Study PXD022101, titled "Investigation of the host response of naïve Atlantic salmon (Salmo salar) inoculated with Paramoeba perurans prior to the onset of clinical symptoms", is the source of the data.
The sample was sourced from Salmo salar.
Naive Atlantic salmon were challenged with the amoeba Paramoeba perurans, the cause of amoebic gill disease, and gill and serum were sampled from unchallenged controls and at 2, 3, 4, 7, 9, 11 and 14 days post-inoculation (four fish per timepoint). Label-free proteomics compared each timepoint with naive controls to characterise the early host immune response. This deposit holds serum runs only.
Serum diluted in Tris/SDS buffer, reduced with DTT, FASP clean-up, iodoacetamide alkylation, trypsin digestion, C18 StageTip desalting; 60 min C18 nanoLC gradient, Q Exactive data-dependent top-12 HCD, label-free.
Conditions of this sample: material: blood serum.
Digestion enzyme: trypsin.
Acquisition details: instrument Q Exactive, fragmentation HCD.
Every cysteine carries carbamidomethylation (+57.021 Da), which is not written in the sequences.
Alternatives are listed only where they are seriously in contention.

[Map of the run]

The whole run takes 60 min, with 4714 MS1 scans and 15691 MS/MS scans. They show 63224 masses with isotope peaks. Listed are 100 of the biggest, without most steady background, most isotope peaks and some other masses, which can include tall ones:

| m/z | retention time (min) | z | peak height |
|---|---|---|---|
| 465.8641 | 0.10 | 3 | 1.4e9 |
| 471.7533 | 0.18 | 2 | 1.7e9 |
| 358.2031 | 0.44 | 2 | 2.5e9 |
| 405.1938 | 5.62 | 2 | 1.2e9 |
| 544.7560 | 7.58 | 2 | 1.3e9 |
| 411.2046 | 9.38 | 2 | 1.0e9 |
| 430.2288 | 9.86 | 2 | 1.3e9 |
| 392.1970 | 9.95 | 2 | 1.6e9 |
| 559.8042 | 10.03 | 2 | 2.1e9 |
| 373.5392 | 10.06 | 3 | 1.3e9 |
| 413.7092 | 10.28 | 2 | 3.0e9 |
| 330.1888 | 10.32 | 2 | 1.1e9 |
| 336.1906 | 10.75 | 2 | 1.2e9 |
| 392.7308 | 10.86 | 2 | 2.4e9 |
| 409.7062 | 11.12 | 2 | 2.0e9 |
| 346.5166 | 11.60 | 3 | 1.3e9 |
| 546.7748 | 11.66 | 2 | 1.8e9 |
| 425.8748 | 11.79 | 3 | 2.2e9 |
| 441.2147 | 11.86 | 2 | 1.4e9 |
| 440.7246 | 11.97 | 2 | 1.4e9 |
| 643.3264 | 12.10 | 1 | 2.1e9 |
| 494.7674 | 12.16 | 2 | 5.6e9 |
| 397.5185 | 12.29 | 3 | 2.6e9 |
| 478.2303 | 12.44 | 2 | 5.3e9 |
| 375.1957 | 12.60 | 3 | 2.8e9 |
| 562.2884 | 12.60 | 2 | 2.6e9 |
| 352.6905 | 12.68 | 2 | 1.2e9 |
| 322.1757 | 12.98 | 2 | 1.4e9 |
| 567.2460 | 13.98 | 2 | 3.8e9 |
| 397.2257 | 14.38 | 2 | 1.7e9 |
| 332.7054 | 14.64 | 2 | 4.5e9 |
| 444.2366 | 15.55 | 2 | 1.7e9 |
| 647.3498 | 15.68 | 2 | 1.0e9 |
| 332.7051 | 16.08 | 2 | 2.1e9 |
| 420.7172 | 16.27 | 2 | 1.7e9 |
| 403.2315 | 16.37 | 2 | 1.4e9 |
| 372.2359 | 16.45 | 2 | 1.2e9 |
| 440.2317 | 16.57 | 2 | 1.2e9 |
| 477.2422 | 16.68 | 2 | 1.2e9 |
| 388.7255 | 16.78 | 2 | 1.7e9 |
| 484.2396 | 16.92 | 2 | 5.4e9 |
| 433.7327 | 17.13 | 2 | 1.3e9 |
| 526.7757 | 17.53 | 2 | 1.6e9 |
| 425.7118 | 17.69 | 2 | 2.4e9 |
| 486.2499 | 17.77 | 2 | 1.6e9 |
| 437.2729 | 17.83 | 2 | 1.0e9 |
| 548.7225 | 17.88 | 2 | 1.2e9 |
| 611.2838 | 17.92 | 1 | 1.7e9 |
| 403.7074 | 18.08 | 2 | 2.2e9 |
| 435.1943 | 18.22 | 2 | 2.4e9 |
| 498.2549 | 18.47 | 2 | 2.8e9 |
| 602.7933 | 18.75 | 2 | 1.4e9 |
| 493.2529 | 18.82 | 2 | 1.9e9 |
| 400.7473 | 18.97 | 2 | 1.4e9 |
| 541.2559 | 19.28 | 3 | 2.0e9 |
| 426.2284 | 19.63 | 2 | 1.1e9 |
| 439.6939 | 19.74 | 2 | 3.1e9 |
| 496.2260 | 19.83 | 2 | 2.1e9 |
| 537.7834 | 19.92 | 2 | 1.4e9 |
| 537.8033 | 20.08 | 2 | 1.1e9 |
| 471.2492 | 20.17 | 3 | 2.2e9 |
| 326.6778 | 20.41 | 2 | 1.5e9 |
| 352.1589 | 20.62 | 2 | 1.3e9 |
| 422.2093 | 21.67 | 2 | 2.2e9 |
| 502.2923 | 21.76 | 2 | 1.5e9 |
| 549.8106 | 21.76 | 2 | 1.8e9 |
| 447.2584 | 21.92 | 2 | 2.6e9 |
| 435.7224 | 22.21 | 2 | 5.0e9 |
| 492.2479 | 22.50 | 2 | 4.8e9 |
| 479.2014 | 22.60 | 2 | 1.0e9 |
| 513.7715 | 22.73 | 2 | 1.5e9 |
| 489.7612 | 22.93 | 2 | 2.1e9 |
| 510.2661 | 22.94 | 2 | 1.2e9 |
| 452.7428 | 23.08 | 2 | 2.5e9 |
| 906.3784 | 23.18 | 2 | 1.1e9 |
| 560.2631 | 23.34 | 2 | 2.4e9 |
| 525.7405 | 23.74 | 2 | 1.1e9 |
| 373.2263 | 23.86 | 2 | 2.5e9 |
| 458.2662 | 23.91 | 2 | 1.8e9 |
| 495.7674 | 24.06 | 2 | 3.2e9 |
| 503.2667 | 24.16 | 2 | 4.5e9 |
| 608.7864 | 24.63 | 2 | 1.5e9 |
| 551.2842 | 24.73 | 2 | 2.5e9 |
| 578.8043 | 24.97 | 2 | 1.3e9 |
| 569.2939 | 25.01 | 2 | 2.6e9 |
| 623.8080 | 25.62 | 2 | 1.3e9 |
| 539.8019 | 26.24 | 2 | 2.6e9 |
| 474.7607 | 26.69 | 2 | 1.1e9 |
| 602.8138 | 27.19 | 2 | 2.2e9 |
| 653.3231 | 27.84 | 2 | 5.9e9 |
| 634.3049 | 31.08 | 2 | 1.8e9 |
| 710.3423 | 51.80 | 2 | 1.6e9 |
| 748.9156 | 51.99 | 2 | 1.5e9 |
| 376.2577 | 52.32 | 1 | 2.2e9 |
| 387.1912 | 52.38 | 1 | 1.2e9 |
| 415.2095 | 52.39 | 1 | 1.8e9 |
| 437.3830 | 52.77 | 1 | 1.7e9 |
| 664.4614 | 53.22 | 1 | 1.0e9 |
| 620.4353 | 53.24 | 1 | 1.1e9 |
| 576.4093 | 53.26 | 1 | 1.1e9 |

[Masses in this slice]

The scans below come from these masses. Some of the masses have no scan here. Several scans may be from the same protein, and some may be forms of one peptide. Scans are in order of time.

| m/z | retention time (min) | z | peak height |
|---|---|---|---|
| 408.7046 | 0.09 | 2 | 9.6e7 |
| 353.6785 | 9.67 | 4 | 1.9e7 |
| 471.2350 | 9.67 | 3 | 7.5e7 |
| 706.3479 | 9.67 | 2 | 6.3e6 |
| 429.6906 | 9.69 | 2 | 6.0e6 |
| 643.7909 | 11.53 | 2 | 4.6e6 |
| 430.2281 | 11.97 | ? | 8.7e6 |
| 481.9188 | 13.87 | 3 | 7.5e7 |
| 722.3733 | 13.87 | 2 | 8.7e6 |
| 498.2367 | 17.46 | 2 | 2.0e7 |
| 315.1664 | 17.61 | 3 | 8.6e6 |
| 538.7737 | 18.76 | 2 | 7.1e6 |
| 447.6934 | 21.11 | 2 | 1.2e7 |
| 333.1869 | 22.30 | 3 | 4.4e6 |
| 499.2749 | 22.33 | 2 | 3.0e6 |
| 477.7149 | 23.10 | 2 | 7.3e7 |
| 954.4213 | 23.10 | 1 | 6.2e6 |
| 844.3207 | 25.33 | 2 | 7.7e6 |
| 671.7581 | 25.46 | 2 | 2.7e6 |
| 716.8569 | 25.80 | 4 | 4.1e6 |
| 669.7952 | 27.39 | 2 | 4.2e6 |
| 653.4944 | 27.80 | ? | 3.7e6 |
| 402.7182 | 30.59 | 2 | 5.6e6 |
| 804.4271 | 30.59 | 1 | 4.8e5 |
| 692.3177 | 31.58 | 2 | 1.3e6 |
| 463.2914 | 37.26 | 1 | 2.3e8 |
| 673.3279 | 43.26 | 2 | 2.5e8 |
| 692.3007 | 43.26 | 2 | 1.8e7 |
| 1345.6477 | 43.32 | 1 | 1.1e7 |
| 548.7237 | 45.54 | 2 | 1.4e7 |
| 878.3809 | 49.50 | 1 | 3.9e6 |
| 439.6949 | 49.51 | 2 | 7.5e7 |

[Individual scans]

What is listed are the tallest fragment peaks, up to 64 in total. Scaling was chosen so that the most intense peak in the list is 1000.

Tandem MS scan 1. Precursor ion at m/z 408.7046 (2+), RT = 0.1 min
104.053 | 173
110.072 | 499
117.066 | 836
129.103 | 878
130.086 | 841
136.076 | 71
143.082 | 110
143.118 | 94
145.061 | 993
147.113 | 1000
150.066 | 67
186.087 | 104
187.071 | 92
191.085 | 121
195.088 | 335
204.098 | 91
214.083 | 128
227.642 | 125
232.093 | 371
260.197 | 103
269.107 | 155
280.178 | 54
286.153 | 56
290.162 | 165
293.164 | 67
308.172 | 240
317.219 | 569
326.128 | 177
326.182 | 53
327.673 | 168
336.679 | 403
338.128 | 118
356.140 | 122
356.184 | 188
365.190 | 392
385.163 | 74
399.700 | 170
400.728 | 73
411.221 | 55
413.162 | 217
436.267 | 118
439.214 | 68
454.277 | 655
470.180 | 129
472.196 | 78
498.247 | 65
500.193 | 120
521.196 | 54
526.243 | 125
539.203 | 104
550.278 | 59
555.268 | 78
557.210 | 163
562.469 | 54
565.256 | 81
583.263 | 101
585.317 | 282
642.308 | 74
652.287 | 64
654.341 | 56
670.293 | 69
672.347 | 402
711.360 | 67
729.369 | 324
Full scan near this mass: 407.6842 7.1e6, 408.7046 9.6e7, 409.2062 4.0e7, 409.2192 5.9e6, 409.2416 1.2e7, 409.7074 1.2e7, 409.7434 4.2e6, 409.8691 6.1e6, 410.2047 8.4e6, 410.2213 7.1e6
Call: SGSMHGIK (99%)
Source protein: Inter-alpha-trypsin inhibitor heavy chain H3 (LOC106582936, A0A1S3P3C3)
What each peak is: 147.113: y1 +K; 260.197: y2 +I; 317.219: y3 +G; 454.277: y4 +H; 227.642: y4 2+; 585.317: y5 +M; 293.164: y5 2+; 672.347: y6 +S; 336.679: y6 2+; 729.369: y7 +G; 365.190: y7 2+; 145.061: b2 +SG; 232.093: b3 +S; 500.193: b5 +MH; 557.210: b6 +G; 670.293: b7 +I; 129.103: y1-H2O; 130.086: y1-NH3; 436.267: y4-H2O; 654.341: y6-H2O; 327.673: y6-H2O 2+; 711.360: y7-H2O; 356.184: y7-H2O 2+; 214.083: b3-H2O; 539.203: b6-H2O; 652.287: b7-H2O; 117.066: a2; 204.098: a3; 472.196: a5; 642.308: a7; 399.700: precursor-H2O 2+; 195.088: internal HG; 269.107: internal MH; 308.172: internal HGI; 326.128: internal MHG; 338.128: internal SMH-H2O; 356.140: internal SMH; 413.162: internal GSMH; 439.214: internal MHGI; 104.053: M immonium; 110.072: H immonium

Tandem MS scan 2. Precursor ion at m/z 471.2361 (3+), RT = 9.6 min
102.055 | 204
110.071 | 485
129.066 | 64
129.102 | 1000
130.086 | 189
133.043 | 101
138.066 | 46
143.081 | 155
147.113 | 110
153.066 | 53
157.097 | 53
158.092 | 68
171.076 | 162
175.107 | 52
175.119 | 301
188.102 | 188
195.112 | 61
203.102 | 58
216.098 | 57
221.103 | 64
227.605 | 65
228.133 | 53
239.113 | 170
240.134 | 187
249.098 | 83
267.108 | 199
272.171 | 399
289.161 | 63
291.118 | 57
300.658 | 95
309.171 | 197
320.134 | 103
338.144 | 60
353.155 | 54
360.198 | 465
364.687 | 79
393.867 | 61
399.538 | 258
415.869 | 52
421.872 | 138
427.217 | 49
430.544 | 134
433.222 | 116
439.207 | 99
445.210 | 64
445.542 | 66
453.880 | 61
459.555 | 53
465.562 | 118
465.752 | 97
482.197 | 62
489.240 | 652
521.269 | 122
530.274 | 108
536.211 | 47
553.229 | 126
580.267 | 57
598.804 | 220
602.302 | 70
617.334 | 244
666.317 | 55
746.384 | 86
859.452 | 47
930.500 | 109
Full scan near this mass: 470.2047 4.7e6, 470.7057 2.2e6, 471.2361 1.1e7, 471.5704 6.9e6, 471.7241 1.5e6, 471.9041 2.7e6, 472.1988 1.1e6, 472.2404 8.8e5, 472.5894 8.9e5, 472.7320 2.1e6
Call: NTHEALEKEANR (99%)
Source protein: C type lectin receptor B isoform X1 (LOC100136447, A0ABM3ERE1)
What each peak is: 175.119: y1 +R; 289.161: y2 +N; 360.198: y3 +A; 489.240: y4 +E; 617.334: y5 +K; 309.171: y5 2+; 746.384: y6 +E; 859.452: y7 +L; 930.500: y8 +A; 465.752: y8 2+; 530.274: y9 2+ +E; 598.804: y10 2+ +H; 399.538: y10 3+; 433.222: y11 3+ +T; 216.098: b2 +NT; 353.155: b3 +H; 482.197: b4 +E; 553.229: b5 +A; 666.317: b6 +L; 158.092: y1-NH3; 300.658: y5-NH3 2+; 364.687: y6-H2O 2+; 521.269: y9-H2O 2+; 536.211: b5-NH3; 188.102: a2; 465.562: precursor-NH3 3+; 221.103: internal TH-H2O; 239.113: internal TH; 249.098: internal HE-H2O; 267.108: internal HE; 320.134: internal HEA-H2O; 338.144: internal HEA; 102.055: E immonium; 110.071: H immonium

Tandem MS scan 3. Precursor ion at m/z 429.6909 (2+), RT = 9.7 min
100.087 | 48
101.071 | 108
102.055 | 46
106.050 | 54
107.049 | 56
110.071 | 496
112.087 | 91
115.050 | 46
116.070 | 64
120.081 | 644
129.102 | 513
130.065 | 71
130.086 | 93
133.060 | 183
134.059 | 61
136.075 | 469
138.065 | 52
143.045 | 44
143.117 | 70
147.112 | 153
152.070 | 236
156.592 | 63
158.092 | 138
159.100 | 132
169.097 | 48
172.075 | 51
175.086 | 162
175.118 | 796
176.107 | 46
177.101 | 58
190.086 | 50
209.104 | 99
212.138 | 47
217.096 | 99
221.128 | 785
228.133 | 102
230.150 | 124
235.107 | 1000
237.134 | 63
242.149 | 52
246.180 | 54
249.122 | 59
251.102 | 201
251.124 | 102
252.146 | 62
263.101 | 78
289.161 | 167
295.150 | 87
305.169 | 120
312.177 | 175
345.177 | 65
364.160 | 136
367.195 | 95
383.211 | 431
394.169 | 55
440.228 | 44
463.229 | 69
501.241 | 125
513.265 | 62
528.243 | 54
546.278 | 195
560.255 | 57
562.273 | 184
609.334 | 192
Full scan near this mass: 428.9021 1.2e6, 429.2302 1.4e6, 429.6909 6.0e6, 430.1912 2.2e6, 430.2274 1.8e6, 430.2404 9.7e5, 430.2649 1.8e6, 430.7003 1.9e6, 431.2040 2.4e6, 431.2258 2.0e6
Call: no reliable match

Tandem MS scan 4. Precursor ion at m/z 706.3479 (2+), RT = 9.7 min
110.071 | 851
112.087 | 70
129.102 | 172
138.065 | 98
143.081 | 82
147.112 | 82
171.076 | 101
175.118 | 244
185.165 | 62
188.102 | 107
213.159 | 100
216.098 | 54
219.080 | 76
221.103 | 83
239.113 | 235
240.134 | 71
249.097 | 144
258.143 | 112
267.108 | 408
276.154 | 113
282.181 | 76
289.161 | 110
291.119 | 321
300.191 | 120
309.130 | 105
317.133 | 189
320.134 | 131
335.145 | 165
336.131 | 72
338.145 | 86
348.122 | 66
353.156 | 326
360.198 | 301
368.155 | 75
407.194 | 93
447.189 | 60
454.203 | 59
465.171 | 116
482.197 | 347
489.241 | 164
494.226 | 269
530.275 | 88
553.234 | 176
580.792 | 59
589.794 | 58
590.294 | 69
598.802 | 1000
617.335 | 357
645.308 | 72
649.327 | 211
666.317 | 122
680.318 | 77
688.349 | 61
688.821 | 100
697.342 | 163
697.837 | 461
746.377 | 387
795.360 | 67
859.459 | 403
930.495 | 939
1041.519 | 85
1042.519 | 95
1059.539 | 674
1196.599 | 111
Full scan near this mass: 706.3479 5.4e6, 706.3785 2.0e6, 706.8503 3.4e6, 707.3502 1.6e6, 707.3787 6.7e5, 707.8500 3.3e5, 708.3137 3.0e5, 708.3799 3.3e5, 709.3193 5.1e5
The same neutral mass as scan 2, at another charge and at about the same time. Shared peaks include scan 2's y3, y4, y5, y6, y7, y8, y9 2+ and y10 2+.
Call: NTHEALEKEANR (99%)
Source protein: C type lectin receptor B isoform X1 (LOC100136447, A0ABM3ERE1)
What each peak is: 175.118: y1 +R; 289.161: y2 +N; 360.198: y3 +A; 489.241: y4 +E; 617.335: y5 +K; 746.377: y6 +E; 859.459: y7 +L; 930.495: y8 +A; 1059.539: y9 +E; 530.275: y9 2+; 1196.599: y10 +H; 598.802: y10 2+; 649.327: y11 2+ +T; 216.098: b2 +NT; 353.156: b3 +H; 482.197: b4 +E; 553.234: b5 +A; 666.317: b6 +L; 795.360: b7 +E; 1042.519: y9-NH3; 589.794: y10-H2O 2+; 590.294: y10-NH3 2+; 335.145: b3-H2O; 336.131: b3-NH3; 465.171: b4-NH3; 188.102: a2; 454.203: a4; 697.342: precursor-H2O 2+; 697.837: precursor-NH3 2+; 221.103: internal TH-H2O; 239.113: internal TH; 240.134: internal EK-H2O; 249.097: internal HE-H2O; 258.143: internal EK; 267.108: internal HE; 320.134: internal HEA-H2O; 338.145: internal HEA; 368.155: internal THE; 110.071: H immonium; 112.087: R-NH3 immonium

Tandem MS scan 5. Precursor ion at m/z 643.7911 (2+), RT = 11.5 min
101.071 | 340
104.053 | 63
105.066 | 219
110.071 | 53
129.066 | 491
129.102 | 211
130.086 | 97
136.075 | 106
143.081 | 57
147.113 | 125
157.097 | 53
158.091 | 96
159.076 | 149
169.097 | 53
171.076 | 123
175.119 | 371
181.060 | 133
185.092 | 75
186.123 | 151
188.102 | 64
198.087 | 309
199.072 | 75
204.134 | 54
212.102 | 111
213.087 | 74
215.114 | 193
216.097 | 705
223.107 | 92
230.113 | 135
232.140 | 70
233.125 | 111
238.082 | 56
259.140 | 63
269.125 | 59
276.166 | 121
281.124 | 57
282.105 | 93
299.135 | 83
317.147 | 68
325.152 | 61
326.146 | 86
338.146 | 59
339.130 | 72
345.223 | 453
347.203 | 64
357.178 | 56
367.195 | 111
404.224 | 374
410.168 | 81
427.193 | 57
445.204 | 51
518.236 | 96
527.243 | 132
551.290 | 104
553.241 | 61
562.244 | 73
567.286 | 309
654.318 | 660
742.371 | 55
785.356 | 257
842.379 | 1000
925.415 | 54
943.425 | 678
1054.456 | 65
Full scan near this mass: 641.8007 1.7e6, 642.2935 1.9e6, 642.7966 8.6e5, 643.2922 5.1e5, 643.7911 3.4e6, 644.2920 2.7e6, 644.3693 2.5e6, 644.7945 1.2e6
Call: GASQTGMSYGATR (99%)
Source protein: Transgelin (LOC106612633, A0A1S3SYN1)
What each peak is: 175.119: y1 +R; 276.166: y2 +T; 347.203: y3 +A; 404.224: y4 +G; 567.286: y5 +Y; 654.318: y6 +S; 785.356: y7 +M; 842.379: y8 +G; 943.425: y9 +T; 129.066: b2 +GA; 216.097: b3 +S; 445.204: b5 +QT; 158.091: y1-NH3; 259.140: y2-NH3; 925.415: y9-H2O; 1054.456: y10-NH3; 527.243: y10-H2O 2+; 198.087: b3-H2O; 326.146: b4-H2O; 427.193: b5-H2O; 101.071: a2; 188.102: a3; 159.076: internal AS; 212.102: internal QT-H2O; 230.113: internal QT; 299.135: internal SQT-H2O; 317.147: internal SQT; 104.053: M immonium; 136.075: Y immonium

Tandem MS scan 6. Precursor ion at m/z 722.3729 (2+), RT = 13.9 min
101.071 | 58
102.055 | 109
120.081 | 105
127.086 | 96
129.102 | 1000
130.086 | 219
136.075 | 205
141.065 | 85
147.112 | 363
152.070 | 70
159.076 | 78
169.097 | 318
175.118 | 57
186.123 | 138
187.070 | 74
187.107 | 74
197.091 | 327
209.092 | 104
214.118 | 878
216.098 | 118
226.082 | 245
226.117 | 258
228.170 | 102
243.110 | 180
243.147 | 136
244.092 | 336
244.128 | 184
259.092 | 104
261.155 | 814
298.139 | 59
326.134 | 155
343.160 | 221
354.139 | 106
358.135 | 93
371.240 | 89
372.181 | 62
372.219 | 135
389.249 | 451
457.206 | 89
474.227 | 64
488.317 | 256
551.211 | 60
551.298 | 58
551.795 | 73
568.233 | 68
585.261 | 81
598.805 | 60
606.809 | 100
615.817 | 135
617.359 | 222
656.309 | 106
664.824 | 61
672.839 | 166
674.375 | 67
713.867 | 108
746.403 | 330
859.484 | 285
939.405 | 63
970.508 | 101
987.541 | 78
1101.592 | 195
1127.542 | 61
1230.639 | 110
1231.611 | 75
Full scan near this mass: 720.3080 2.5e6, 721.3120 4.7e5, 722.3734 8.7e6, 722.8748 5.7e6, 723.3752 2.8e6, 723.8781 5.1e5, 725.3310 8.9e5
Call: VNENQLEEVKNK (99%)
Source protein: Complement C1q subcomponent subunit B (LOC106597563, A0A1S3QRS8)
What each peak is: 147.112: y1 +K; 261.155: y2 +N; 389.249: y3 +K; 488.317: y4 +V; 617.359: y5 +E; 746.403: y6 +E; 859.484: y7 +L; 987.541: y8 +Q; 1101.592: y9 +N; 551.298: y9 2+; 1230.639: y10 +E; 615.817: y10 2+; 672.839: y11 2+ +N; 214.118: b2 +VN; 343.160: b3 +E; 457.206: b4 +N; 585.261: b5 +Q; 129.102: y1-H2O; 130.086: y1-NH3; 244.128: y2-NH3; 371.240: y3-H2O; 372.219: y3-NH3; 606.809: y10-H2O 2+; 197.091: b2-NH3; 326.134: b3-NH3; 568.233: b5-NH3; 939.405: b8-NH3; 186.123: a2; 713.867: precursor-NH3 2+; 216.098: internal NE-CO; 226.082: internal NE-H2O; 228.170: internal VK; 243.110: internal NQ; 244.092: internal NE; 259.092: internal EE; 358.135: internal NEN; 101.071: Q immonium; 102.055: E immonium; 551.795: y9 2+ iso1

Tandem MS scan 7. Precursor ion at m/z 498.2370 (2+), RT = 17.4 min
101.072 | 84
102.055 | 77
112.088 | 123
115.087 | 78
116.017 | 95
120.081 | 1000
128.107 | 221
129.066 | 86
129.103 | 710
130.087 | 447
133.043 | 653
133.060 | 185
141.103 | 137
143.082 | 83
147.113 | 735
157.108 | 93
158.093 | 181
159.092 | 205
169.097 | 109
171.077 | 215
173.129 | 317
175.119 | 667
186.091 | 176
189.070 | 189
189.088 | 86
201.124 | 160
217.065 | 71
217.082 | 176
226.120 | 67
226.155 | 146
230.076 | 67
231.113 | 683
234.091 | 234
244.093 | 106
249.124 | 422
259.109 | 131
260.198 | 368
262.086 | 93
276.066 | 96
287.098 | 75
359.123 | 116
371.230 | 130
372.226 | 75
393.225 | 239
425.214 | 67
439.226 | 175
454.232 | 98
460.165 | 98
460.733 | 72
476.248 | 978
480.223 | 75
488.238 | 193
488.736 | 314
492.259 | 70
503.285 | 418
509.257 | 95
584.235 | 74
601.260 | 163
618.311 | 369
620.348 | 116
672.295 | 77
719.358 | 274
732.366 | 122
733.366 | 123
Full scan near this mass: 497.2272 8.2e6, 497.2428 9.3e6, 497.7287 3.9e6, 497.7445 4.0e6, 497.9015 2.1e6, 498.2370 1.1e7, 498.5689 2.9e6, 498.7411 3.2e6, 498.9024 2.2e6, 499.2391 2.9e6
Call: EFTDDQLK (99%)
Source protein: Transgelin (LOC106612633, A0A1S3SYN1)
What each peak is: 147.113: y1 +K; 260.198: y2 +L; 503.285: y4 +DQ; 618.311: y5 +D; 719.358: y6 +T; 129.103: y1-H2O; 130.087: y1-NH3; 371.230: y3-NH3; 259.109: b2-H2O; 102.055: a1; 249.124: a2; 359.123: internal DDQ; 460.165: internal TDDQ; 101.072: Q immonium; 120.081: F immonium

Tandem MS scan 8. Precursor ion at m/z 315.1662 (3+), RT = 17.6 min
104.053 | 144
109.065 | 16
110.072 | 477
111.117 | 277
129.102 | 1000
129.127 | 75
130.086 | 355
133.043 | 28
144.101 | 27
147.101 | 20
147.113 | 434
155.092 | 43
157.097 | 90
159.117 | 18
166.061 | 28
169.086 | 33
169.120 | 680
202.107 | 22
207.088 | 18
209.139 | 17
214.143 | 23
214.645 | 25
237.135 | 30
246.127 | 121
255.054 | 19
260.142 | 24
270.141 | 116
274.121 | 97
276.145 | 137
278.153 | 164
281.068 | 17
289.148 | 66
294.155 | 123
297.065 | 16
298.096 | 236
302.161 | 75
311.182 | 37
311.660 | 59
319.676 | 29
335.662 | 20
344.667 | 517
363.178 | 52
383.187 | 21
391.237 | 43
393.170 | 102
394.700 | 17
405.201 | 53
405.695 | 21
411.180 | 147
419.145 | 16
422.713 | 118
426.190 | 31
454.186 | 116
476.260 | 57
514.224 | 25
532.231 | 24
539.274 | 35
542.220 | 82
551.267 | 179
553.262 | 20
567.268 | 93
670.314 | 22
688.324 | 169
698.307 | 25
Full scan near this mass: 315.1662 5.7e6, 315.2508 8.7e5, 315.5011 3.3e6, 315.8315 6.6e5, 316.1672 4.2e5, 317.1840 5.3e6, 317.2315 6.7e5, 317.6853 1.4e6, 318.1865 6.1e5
Call: VGVHCIMK (99%)
Source protein: Apolipoprotein M (apom, A0A1S3NZG5)
What each peak is: 147.113: y1 +K; 278.153: y2 +M; 391.237: y3 +I; 551.267: y4 +C; 688.324: y5 +H; 344.667: y5 2+; 422.713: y7 2+ +GV; 157.097: b2 +VG; 130.086: y1-NH3; 260.142: y2-H2O; 129.102: a2; 209.139: internal VH-CO; 237.135: internal VH; 246.127: internal CI-CO; 274.121: internal CI; 294.155: internal GVH; 298.096: internal HC; 411.180: internal HCI; 454.186: internal GVHC; 542.220: internal HCIM; 104.053: M immonium; 110.072: H immonium; 133.043: C(cam) immonium

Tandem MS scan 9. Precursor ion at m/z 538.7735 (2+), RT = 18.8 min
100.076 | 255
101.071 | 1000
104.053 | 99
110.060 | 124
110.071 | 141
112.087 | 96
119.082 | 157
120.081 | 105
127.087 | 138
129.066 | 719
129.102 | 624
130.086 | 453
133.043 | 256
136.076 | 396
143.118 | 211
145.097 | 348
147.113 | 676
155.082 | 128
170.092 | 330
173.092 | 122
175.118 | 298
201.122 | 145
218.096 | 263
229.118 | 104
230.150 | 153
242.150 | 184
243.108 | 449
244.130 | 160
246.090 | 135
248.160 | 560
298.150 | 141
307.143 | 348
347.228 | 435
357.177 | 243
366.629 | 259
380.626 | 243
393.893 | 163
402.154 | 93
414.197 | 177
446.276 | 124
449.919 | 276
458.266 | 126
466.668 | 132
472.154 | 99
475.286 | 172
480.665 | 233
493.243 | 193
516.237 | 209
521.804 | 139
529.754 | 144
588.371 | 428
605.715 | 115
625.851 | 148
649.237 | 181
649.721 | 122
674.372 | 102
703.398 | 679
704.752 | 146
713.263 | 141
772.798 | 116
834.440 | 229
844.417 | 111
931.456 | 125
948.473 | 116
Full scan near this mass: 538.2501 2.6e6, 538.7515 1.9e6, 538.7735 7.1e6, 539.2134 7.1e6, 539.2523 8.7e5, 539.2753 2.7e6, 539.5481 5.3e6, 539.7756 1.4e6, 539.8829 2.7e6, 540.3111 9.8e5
Call: GANMDLQVTK (99%)
Source protein: Inter-alpha-trypsin inhibitor heavy chain H3 (LOC106582936, A0A1S3P3C3)
What each peak is: 147.113: y1 +K; 248.160: y2 +T; 347.228: y3 +V; 475.286: y4 +Q; 588.371: y5 +L; 703.398: y6 +D; 834.440: y7 +M; 948.473: y8 +N; 129.066: b2 +GA; 243.108: b3 +N; 129.102: y1-H2O; 130.086: y1-NH3; 230.150: y2-H2O; 931.456: y8-NH3; 472.154: b5-NH3; 101.071: a2; 201.122: internal VT; 218.096: internal NM-CO; 229.118: internal DL; 242.150: internal LQ; 246.090: internal NM; 357.177: internal DLQ; 104.053: M immonium

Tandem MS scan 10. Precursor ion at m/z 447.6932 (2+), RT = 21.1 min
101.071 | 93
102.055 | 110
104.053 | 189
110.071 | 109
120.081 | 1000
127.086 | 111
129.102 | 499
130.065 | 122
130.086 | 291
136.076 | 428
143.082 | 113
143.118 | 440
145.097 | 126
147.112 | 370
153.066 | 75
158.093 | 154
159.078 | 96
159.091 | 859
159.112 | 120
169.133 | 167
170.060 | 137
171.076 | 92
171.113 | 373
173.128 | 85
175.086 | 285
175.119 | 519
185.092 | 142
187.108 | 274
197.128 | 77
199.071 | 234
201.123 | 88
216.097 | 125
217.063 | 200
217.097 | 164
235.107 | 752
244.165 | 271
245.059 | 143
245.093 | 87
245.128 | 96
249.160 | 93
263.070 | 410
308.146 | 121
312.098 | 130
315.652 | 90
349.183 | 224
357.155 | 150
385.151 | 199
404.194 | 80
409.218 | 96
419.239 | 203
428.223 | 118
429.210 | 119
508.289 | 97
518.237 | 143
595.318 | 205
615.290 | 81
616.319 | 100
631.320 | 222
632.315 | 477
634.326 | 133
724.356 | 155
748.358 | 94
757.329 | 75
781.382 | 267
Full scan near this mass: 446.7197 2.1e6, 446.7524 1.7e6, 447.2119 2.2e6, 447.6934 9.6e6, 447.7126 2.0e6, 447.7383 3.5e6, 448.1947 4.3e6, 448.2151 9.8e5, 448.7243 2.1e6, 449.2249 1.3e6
Call: M[+15.9949]DWPSSR (85%)
Source protein: C type lectin receptor B isoform X1 (LOC100136447, A0ABM3ERE1)
What each peak is: 175.119: y1 +R; 349.183: y3 +SS; 632.315: y5 +WP; 263.070: b2 +M[+15.9949]D; 158.093: y1-NH3; 245.128: y2-NH3; 428.223: y4-H2O; 429.210: y4-NH3; 615.290: y5-NH3; 308.146: y5-NH3 2+; 199.071: b2-CH4SO; 245.059: b2-H2O; 385.151: b3-CH4SO; 104.053: M immonium; 159.091: W immonium
Probably co-isolated: LGESVSFR (2+, m/z 447.74): 171.113: b2; 409.218: y3; 508.289: y4; 595.318: y5; 781.382: y7

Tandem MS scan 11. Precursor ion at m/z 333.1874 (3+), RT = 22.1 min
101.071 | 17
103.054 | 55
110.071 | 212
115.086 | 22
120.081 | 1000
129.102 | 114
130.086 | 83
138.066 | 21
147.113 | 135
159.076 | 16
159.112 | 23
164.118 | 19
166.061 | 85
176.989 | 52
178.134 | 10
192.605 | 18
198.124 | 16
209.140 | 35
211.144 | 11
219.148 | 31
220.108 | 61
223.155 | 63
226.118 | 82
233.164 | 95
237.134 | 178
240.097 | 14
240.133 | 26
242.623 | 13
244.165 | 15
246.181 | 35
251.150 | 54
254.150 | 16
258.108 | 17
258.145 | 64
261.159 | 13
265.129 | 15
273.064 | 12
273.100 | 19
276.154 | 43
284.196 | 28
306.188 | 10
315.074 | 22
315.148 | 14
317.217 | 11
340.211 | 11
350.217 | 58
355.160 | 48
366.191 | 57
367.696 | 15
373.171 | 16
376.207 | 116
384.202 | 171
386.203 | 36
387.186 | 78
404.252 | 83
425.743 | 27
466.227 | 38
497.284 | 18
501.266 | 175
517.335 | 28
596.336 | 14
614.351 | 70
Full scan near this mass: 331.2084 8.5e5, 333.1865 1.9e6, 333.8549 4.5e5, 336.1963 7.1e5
Call: FVHLPQEK (99%)
Source protein: Apolipoprotein M (apom, A0A1S3NZG5)
What each peak is: 147.113: y1 +K; 276.154: y2 +E; 501.266: y4 +PQ; 614.351: y5 +L; 376.207: y6 2+ +H; 425.743: y7 2+ +V; 384.202: b3 +FVH; 192.605: b3 2+; 497.284: b4 +L; 129.102: y1-H2O; 130.086: y1-NH3; 258.145: y2-H2O; 386.203: y3-H2O; 387.186: y3-NH3; 242.623: y4-NH3 2+; 596.336: y5-H2O; 367.696: y6-NH3 2+; 366.191: b3-H2O; 219.148: a2; 198.124: internal PQ-CO; 209.140: internal VH-CO; 211.144: internal LP; 223.155: internal HL-CO; 226.118: internal PQ; 237.134: internal VH; 240.097: internal QE-H2O; 251.150: internal HL; 258.108: internal QE; 350.217: internal VHL; 355.160: internal PQE; 101.071: Q immonium; 110.071: H immonium; 120.081: F immonium

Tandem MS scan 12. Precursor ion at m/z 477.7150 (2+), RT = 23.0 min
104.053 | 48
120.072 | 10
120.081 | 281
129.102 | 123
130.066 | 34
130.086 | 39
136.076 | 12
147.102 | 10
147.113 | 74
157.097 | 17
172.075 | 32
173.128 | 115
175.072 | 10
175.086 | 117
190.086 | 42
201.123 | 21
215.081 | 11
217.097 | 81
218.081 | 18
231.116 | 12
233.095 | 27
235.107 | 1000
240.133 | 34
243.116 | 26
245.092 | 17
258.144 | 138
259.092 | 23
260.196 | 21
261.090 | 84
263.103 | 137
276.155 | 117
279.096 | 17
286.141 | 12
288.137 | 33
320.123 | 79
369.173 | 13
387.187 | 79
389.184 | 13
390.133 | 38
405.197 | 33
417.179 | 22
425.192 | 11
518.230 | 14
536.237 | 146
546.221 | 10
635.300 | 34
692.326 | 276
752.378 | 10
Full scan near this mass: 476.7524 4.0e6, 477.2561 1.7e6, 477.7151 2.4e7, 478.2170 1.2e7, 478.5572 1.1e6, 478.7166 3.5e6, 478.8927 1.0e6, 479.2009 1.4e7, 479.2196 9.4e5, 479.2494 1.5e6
Call: DFGVMEEK (99%)
Source protein: Complement C1q subcomponent subunit B (LOC106597563, A0A1S3QRS8)
What each peak is: 147.113: y1 +K; 276.155: y2 +E; 405.197: y3 +E; 536.237: y4 +M; 635.300: y5 +V; 692.326: y6 +G; 263.103: b2 +DF; 320.123: b3 +G; 129.102: y1-H2O; 130.086: y1-NH3; 258.144: y2-H2O; 387.187: y3-H2O; 518.230: y4-H2O; 245.092: b2-H2O; 235.107: a2; 157.097: internal GV; 231.116: internal VM; 233.095: internal ME-CO; 259.092: internal EE; 261.090: internal ME; 288.137: internal GVM; 390.133: internal MEE; 417.179: internal GVME; 104.053: M immonium; 120.081: F immonium

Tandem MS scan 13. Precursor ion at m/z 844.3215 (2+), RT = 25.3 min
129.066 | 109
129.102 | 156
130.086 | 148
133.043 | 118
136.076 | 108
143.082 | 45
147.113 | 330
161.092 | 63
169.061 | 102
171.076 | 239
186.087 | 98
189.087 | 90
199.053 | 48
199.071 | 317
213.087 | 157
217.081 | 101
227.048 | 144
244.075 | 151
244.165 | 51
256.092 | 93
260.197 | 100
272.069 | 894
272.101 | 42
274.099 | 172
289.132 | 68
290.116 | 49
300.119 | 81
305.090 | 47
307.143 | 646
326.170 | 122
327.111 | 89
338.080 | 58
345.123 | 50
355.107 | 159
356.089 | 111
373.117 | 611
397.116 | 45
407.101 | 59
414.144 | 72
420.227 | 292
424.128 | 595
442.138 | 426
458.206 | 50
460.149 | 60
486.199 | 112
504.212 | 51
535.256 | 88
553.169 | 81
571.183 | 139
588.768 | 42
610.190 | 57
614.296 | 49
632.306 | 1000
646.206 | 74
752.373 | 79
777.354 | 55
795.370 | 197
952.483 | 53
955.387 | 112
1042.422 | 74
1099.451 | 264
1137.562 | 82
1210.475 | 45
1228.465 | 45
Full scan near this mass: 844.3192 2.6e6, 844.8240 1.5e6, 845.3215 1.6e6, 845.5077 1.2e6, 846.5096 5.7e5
Call: CQ[-17.0265]TSEGSCYPDLCK (75%)
Source protein: Complement C1q subcomponent subunit B (LOC106597563, A0A1S3QRS8), if the peptide is right
What each peak is: 147.113: y1 +K; 307.143: y2 +C; 420.227: y3 +L; 535.256: y4 +D; 632.306: y5 +P; 795.370: y6 +Y; 1042.422: y8 +SC; 1099.451: y9 +G; 272.069: b2 +CQ[-17.0265]; 373.117: b3 +T; 460.149: b4 +S; 129.102: y1-H2O; 130.086: y1-NH3; 289.132: y2-H2O; 290.116: y2-NH3; 614.296: y5-H2O; 777.354: y6-H2O; 1210.475: y10-H2O; 355.107: b3-H2O; 356.089: b3-NH3; 442.138: b4-H2O; 571.183: b5-H2O; 133.043: a1; 244.075: a2; 345.123: a3; 161.092: internal TS-CO; 171.076: internal TS-H2O; 189.087: internal TS; 199.071: internal SE-H2O; 213.087: internal Q[-17.0265]T; 217.081: internal SE; 300.119: internal Q[-17.0265]TS; 305.090: internal GSC; 326.170: internal PDL; 486.199: internal PDLC; 136.076: Y immonium

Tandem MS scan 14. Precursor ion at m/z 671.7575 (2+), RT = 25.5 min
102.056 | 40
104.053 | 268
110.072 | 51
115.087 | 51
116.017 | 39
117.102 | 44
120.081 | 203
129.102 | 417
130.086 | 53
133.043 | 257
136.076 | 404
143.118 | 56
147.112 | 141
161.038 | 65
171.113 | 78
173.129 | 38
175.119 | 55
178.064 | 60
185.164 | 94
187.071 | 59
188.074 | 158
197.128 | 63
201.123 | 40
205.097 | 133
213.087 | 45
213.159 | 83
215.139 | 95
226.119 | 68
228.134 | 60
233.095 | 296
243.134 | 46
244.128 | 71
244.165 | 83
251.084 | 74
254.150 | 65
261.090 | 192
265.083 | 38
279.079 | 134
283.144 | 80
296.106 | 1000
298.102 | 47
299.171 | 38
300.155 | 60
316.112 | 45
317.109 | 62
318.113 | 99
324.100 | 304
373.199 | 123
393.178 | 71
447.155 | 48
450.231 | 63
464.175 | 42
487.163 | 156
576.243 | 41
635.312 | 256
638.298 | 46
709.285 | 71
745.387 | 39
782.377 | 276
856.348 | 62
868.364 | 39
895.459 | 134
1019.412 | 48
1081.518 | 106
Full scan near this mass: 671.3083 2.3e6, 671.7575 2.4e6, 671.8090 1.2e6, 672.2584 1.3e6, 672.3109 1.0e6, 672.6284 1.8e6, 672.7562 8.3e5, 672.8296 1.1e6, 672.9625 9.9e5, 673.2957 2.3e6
Call: CYYFSNDKMD (70%)
Source protein: C type lectin receptor B isoform X1 (LOC100136447, A0ABM3ERE1), if the peptide is right
What each peak is: 265.083: y2 +MD; 393.178: y3 +K; 709.285: y6 +SND; 856.348: y7 +F; 1019.412: y8 +Y; 324.100: b2 +CY; 487.163: b3 +Y; 133.043: a1; 296.106: a2; 317.109: internal SND; 464.175: internal FSND; 104.053: M immonium; 120.081: F immonium; 136.076: Y immonium

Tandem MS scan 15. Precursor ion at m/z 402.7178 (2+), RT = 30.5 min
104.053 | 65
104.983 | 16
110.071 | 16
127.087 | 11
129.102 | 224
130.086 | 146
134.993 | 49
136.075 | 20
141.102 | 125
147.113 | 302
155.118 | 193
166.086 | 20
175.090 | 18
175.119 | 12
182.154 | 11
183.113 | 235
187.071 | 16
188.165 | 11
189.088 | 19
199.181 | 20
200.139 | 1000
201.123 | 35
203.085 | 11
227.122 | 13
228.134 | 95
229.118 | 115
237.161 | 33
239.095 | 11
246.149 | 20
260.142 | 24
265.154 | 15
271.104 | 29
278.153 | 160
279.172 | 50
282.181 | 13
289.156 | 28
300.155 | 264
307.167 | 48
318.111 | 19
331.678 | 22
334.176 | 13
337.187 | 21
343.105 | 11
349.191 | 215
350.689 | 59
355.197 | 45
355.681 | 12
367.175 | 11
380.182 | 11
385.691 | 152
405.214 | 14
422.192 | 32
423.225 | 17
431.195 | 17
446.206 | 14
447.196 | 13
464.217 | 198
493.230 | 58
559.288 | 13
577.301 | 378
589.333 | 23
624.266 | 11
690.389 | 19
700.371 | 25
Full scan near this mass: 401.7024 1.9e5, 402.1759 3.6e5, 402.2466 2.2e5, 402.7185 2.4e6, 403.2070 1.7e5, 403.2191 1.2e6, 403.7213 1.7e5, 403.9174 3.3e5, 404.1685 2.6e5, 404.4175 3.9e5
Call: NILDAMK (99%)
Source protein: Flavin reductase (BLVRB, B5XFB2)
What each peak is: 147.113: y1 +K; 278.153: y2 +M; 349.191: y3 +A; 464.217: y4 +D; 577.301: y5 +L; 289.156: y5 2+; 690.389: y6 +I; 228.134: b2 +NI; 129.102: y1-H2O; 130.086: y1-NH3; 260.142: y2-H2O; 446.206: y4-H2O; 559.288: y5-H2O; 337.187: y6-NH3 2+; 200.139: a2; 175.090: internal AM-CO; 187.071: internal DA; 201.123: internal LD-CO; 203.085: internal AM; 229.118: internal LD; 300.155: internal LDA; 318.111: internal DAM; 431.195: internal LDAM; 104.053: M immonium

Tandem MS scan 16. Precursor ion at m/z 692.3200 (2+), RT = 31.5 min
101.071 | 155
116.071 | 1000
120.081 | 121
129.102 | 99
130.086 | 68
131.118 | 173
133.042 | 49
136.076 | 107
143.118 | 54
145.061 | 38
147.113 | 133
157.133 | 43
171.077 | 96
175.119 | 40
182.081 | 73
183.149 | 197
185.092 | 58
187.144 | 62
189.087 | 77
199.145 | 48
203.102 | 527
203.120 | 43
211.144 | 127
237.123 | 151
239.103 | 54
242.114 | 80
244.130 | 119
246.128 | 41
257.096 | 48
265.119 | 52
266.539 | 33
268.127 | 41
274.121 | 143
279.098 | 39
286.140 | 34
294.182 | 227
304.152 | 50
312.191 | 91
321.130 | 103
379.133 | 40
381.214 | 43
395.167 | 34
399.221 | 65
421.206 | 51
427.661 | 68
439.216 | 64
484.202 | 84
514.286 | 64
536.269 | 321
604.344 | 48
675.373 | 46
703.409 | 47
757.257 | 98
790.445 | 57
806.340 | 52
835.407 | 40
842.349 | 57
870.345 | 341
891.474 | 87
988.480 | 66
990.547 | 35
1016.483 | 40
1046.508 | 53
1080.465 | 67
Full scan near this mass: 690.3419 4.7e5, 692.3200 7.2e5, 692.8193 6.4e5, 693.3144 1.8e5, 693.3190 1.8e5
Call: ICQM[+15.9949]DAIPITSP and a sodium ion in place of a proton (+21.982 Da), position not fixed by the fragments (90%)
Source protein: C type lectin receptor B isoform X1 (LOC100136447, A0ABM3ERE1)
What each peak is: 116.071: y1 +P; 203.102: y2 +S; 304.152: y3 +T; 514.286: y5 +PI; 835.407: y8 +D[+21.9819]AI; 274.121: b2 +IC; 757.257: b6; 870.345: b7 +I; 1080.465: b9 +PI; 185.092: y2-H2O; 286.140: y3-H2O; 399.221: y4-H2O; 1046.508: y10-CH4SO; 1016.483: b9-CH4SO; 246.128: a2; 842.349: a7; 294.182: internal PIT-H2O; 312.191: internal PIT; 101.071: Q immonium; 133.042: C(cam) immonium

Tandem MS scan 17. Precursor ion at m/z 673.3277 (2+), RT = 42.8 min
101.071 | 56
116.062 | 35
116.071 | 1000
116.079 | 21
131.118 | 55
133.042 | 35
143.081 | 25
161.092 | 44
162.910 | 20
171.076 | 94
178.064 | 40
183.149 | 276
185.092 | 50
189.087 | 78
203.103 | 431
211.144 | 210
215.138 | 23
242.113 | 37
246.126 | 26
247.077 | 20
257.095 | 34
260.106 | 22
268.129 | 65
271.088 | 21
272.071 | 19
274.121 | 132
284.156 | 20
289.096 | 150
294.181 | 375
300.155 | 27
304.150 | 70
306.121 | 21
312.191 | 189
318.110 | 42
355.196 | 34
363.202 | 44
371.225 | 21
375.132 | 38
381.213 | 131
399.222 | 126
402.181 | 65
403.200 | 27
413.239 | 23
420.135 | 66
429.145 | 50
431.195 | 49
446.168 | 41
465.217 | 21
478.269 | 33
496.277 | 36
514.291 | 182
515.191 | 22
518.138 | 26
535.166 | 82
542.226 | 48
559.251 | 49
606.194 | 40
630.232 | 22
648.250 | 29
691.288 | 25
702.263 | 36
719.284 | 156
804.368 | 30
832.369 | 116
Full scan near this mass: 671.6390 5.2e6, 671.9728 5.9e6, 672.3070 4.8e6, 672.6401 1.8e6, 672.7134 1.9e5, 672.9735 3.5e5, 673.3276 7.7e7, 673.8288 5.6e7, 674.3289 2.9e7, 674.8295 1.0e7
Against scan 16, the neutral mass is about 37.98 Da lighter. The peaks in common include that scan's b2, y1, y2, y3 and y5. Moved by the same mass: scan 16's b6 to 719.284, b7 to 832.369.
Call: ICQMDAIPITSP (99%)
Source protein: C type lectin receptor B isoform X1 (LOC100136447, A0ABM3ERE1)
What each peak is: 116.071: y1 +P; 203.103: y2 +S; 304.150: y3 +T; 514.291: y5 +PI; 274.121: b2 +IC; 402.181: b3 +Q; 648.250: b5 +MD; 719.284: b6 +A; 832.369: b7 +I; 185.092: y2-H2O; 399.222: y4-H2O; 496.277: y5-H2O; 630.232: b5-H2O; 702.263: b6-NH3; 246.126: a2; 691.288: a6; 161.092: internal TS-CO; 171.076: internal TS-H2O; 183.149: internal IP-CO; 189.087: internal TS; 211.144: internal IP; 215.138: internal IT; 247.077: internal MD; 260.106: internal QM; 289.096: internal CQ; 294.181: internal PIT-H2O; 300.155: internal DAI; 312.191: internal PIT; 318.110: internal MDA; 375.132: internal QMD; 420.135: internal CQM; 431.195: internal MDAI; 446.168: internal QMDA; 535.166: internal CQMD; 101.071: Q immonium; 133.042: C(cam) immonium

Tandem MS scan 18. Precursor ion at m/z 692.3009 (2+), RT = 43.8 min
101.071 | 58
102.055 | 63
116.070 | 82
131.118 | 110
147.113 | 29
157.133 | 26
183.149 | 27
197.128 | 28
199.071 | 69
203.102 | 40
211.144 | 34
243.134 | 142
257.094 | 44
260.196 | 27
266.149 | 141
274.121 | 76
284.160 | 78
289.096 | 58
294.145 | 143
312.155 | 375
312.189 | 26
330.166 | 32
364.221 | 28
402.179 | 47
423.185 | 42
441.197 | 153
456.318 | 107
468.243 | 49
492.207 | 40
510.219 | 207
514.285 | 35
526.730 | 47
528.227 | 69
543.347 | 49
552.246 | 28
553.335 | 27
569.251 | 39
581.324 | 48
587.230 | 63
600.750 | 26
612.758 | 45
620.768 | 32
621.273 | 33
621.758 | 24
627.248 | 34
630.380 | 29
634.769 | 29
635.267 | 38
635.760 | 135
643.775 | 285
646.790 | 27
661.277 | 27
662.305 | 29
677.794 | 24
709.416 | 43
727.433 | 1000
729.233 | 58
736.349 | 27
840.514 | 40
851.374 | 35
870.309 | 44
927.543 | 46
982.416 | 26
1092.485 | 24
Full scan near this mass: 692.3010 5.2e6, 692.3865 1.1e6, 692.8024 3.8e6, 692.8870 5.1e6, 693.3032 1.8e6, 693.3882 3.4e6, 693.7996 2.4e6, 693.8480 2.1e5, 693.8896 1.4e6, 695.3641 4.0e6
Call: ICQMDAIPITSP, carrying a calcium ion in place of two protons (+37.947 Da) at an undetermined site (40%)
Source protein: C type lectin receptor B isoform X1 (LOC100136447, A0ABM3ERE1), if the peptide is right
What each peak is: 116.070: y1 +P; 203.102: y2 +S; 514.285: y5 +PIT; 851.374: y8 +D[+37.9469]AI; 982.416: y9 +M; 274.121: b2 +IC; 402.179: b3 +Q; 870.309: b7; 101.071: Q immonium

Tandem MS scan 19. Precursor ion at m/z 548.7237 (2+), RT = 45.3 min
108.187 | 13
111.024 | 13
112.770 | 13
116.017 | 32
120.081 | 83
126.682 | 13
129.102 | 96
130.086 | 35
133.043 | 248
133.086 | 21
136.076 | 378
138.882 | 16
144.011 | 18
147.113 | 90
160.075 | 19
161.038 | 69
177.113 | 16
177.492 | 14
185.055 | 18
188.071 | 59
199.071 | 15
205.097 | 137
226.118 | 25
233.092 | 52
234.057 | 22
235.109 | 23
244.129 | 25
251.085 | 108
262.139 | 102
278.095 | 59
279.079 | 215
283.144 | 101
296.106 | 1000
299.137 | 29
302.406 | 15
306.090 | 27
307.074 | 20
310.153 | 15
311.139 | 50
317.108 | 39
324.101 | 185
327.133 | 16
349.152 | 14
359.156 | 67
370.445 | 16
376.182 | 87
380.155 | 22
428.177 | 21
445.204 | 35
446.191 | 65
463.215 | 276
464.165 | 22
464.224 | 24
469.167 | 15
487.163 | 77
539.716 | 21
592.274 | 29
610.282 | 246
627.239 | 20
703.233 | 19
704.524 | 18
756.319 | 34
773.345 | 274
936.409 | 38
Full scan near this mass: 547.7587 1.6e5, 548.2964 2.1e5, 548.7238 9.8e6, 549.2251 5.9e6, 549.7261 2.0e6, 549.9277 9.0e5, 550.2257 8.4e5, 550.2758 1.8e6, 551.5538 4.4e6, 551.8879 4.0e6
Call: CYYFSNDK (99%)
Source protein: C type lectin receptor B isoform X1 (LOC100136447, A0ABM3ERE1)
What each peak is: 147.113: y1 +K; 262.139: y2 +D; 376.182: y3 +N; 463.215: y4 +S; 610.282: y5 +F; 773.345: y6 +Y; 936.409: y7 +Y; 324.101: b2 +CY; 487.163: b3 +Y; 129.102: y1-H2O; 130.086: y1-NH3; 244.129: y2-H2O; 359.156: y3-NH3; 445.204: y4-H2O; 446.191: y4-NH3; 592.274: y5-H2O; 756.319: y6-NH3; 306.090: b2-H2O; 133.043: a1; 296.106: a2; 539.716: precursor-H2O 2+; 235.109: internal FS; 283.144: internal YF-CO; 299.137: internal YY-CO; 311.139: internal YF; 317.108: internal SND; 327.133: internal YY; 349.152: internal FSN; 120.081: F immonium; 136.076: Y immonium

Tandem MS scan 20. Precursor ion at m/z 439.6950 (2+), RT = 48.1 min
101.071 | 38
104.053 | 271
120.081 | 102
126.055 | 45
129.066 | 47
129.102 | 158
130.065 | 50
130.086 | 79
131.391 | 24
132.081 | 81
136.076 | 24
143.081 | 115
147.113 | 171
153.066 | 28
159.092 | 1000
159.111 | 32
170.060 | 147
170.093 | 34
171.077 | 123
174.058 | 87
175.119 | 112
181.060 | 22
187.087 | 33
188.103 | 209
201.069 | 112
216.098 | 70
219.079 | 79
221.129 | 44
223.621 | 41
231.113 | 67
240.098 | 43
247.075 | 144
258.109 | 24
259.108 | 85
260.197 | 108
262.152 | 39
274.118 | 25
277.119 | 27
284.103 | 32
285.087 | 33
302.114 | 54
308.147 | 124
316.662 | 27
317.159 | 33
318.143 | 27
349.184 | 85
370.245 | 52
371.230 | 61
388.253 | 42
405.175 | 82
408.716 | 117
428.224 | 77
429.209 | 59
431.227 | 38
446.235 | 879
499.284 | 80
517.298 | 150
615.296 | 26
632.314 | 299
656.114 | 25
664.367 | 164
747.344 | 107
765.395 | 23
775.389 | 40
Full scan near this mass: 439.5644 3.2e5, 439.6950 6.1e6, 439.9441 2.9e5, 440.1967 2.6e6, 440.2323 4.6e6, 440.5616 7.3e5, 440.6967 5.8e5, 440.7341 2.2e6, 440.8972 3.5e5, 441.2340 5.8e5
Relative to scan 10, this peptide measures about 16.00 Da lighter. Recurring here: that scan's y1, y3 and y5. Shifted by that mass: scan 10's b2 to 247.075.
Call: MDWPSSR (99%)
Source protein: C type lectin receptor B isoform X1 (LOC100136447, A0ABM3ERE1)
What each peak is: 175.119: y1 +R; 262.152: y2 +S; 349.184: y3 +S; 446.235: y4 +P; 223.621: y4 2+; 632.314: y5 +W; 316.662: y5 2+; 747.344: y6 +D; 247.075: b2 +MD; 428.224: y4-H2O; 429.209: y4-NH3; 615.296: y5-NH3; 308.147: y5-NH3 2+; 219.079: a2; 274.118: internal DW-CO; 302.114: internal DW; 104.053: M immonium; 159.092: W immonium

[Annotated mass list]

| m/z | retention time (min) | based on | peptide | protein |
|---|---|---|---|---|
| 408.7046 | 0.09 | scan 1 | SGSMHGIK | Inter-alpha-trypsin inhibitor heavy chain H3 (A0A1S3P3C3) |
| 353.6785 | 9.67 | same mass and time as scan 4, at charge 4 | NTHEALEKEANR | C type lectin receptor B isoform X1 (A0ABM3ERE1) |
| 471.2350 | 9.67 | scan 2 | NTHEALEKEANR | C type lectin receptor B isoform X1 (A0ABM3ERE1) |
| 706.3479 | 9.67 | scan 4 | NTHEALEKEANR | C type lectin receptor B isoform X1 (A0ABM3ERE1) |
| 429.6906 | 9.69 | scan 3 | unlabelled | - |
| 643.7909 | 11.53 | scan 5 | GASQTGMSYGATR | Transgelin (A0A1S3SYN1) |
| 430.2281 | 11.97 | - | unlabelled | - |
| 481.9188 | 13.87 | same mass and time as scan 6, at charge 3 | VNENQLEEVKNK | Complement C1q subcomponent subunit B (A0A1S3QRS8) |
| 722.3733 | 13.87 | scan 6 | VNENQLEEVKNK | Complement C1q subcomponent subunit B (A0A1S3QRS8) |
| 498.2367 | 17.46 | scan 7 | EFTDDQLK | Transgelin (A0A1S3SYN1) |
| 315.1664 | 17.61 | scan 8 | VGVHCIMK | apom |
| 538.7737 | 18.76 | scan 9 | GANMDLQVTK | Inter-alpha-trypsin inhibitor heavy chain H3 (A0A1S3P3C3) |
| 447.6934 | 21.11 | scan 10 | M[+15.9949]DWPSSR | C type lectin receptor B isoform X1 (A0ABM3ERE1) |
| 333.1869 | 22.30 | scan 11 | FVHLPQEK | apom |
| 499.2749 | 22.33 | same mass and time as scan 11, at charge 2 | FVHLPQEK | apom |
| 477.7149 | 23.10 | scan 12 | DFGVMEEK | Complement C1q subcomponent subunit B (A0A1S3QRS8) |
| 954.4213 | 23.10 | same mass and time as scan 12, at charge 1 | DFGVMEEK | Complement C1q subcomponent subunit B (A0A1S3QRS8) |
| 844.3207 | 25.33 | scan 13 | CQ[-17.0265]TSEGSCYPDLCK (uncertain) | Complement C1q subcomponent subunit B (A0A1S3QRS8), if the peptide is right |
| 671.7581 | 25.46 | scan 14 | CYYFSNDKMD (uncertain) | C type lectin receptor B isoform X1 (A0ABM3ERE1), if the peptide is right |
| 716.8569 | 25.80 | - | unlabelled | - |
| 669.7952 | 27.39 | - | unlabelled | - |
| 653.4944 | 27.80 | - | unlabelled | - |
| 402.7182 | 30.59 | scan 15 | NILDAMK | BLVRB |
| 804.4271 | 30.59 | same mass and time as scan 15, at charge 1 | NILDAMK | BLVRB |
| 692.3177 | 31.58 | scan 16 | ICQM[+15.9949]DAIPITSP plus a sodium ion in place of a proton (+21.982 Da), site not determined | C type lectin receptor B isoform X1 (A0ABM3ERE1) |
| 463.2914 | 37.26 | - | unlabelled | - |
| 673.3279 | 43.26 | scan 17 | ICQMDAIPITSP | C type lectin receptor B isoform X1 (A0ABM3ERE1) |
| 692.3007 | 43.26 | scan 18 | ICQMDAIPITSP with a calcium ion in place of two protons (+37.947 Da); the site is not settled (only a guess) | C type lectin receptor B isoform X1 (A0ABM3ERE1), if the peptide is right |
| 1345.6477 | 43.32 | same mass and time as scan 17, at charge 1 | ICQMDAIPITSP | C type lectin receptor B isoform X1 (A0ABM3ERE1) |
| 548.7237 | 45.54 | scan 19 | CYYFSNDK | C type lectin receptor B isoform X1 (A0ABM3ERE1) |
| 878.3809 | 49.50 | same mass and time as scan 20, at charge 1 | MDWPSSR | C type lectin receptor B isoform X1 (A0ABM3ERE1) |
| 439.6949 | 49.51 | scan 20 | MDWPSSR | C type lectin receptor B isoform X1 (A0ABM3ERE1) |

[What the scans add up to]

- Scans 1 and 9: 2 peptides of Inter-alpha-trypsin inhibitor heavy chain H3 (LOC106582936, A0A1S3P3C3). These scans cover residues 302-309 and 778-787 of its 920 residues.
- Scans 2, 4, 10, 16, 17, 19 and 20: 4 peptides of C type lectin receptor B isoform X1 (LOC100136447, A0ABM3ERE1). These scans cover residues 126-140, 157-168 and 244-255 of its 255 residues. Scans 14 and 18 may belong here too.
- Scans 5 and 7: 2 peptides of Transgelin (LOC106612633, A0A1S3SYN1). These scans cover residues 169-176 and 191-203 of its 206 residues.
- Scans 6 and 12: 2 peptides of Complement C1q subcomponent subunit B (LOC106597563, A0A1S3QRS8). These scans cover residues 53-60 and 77-88 of its 224 residues. Scan 13 may belong here too.
- Scans 8 and 11: 2 peptides of Apolipoprotein M (apom, A0A1S3NZG5). These scans cover residues 87-94 and 182-189 of its 198 residues.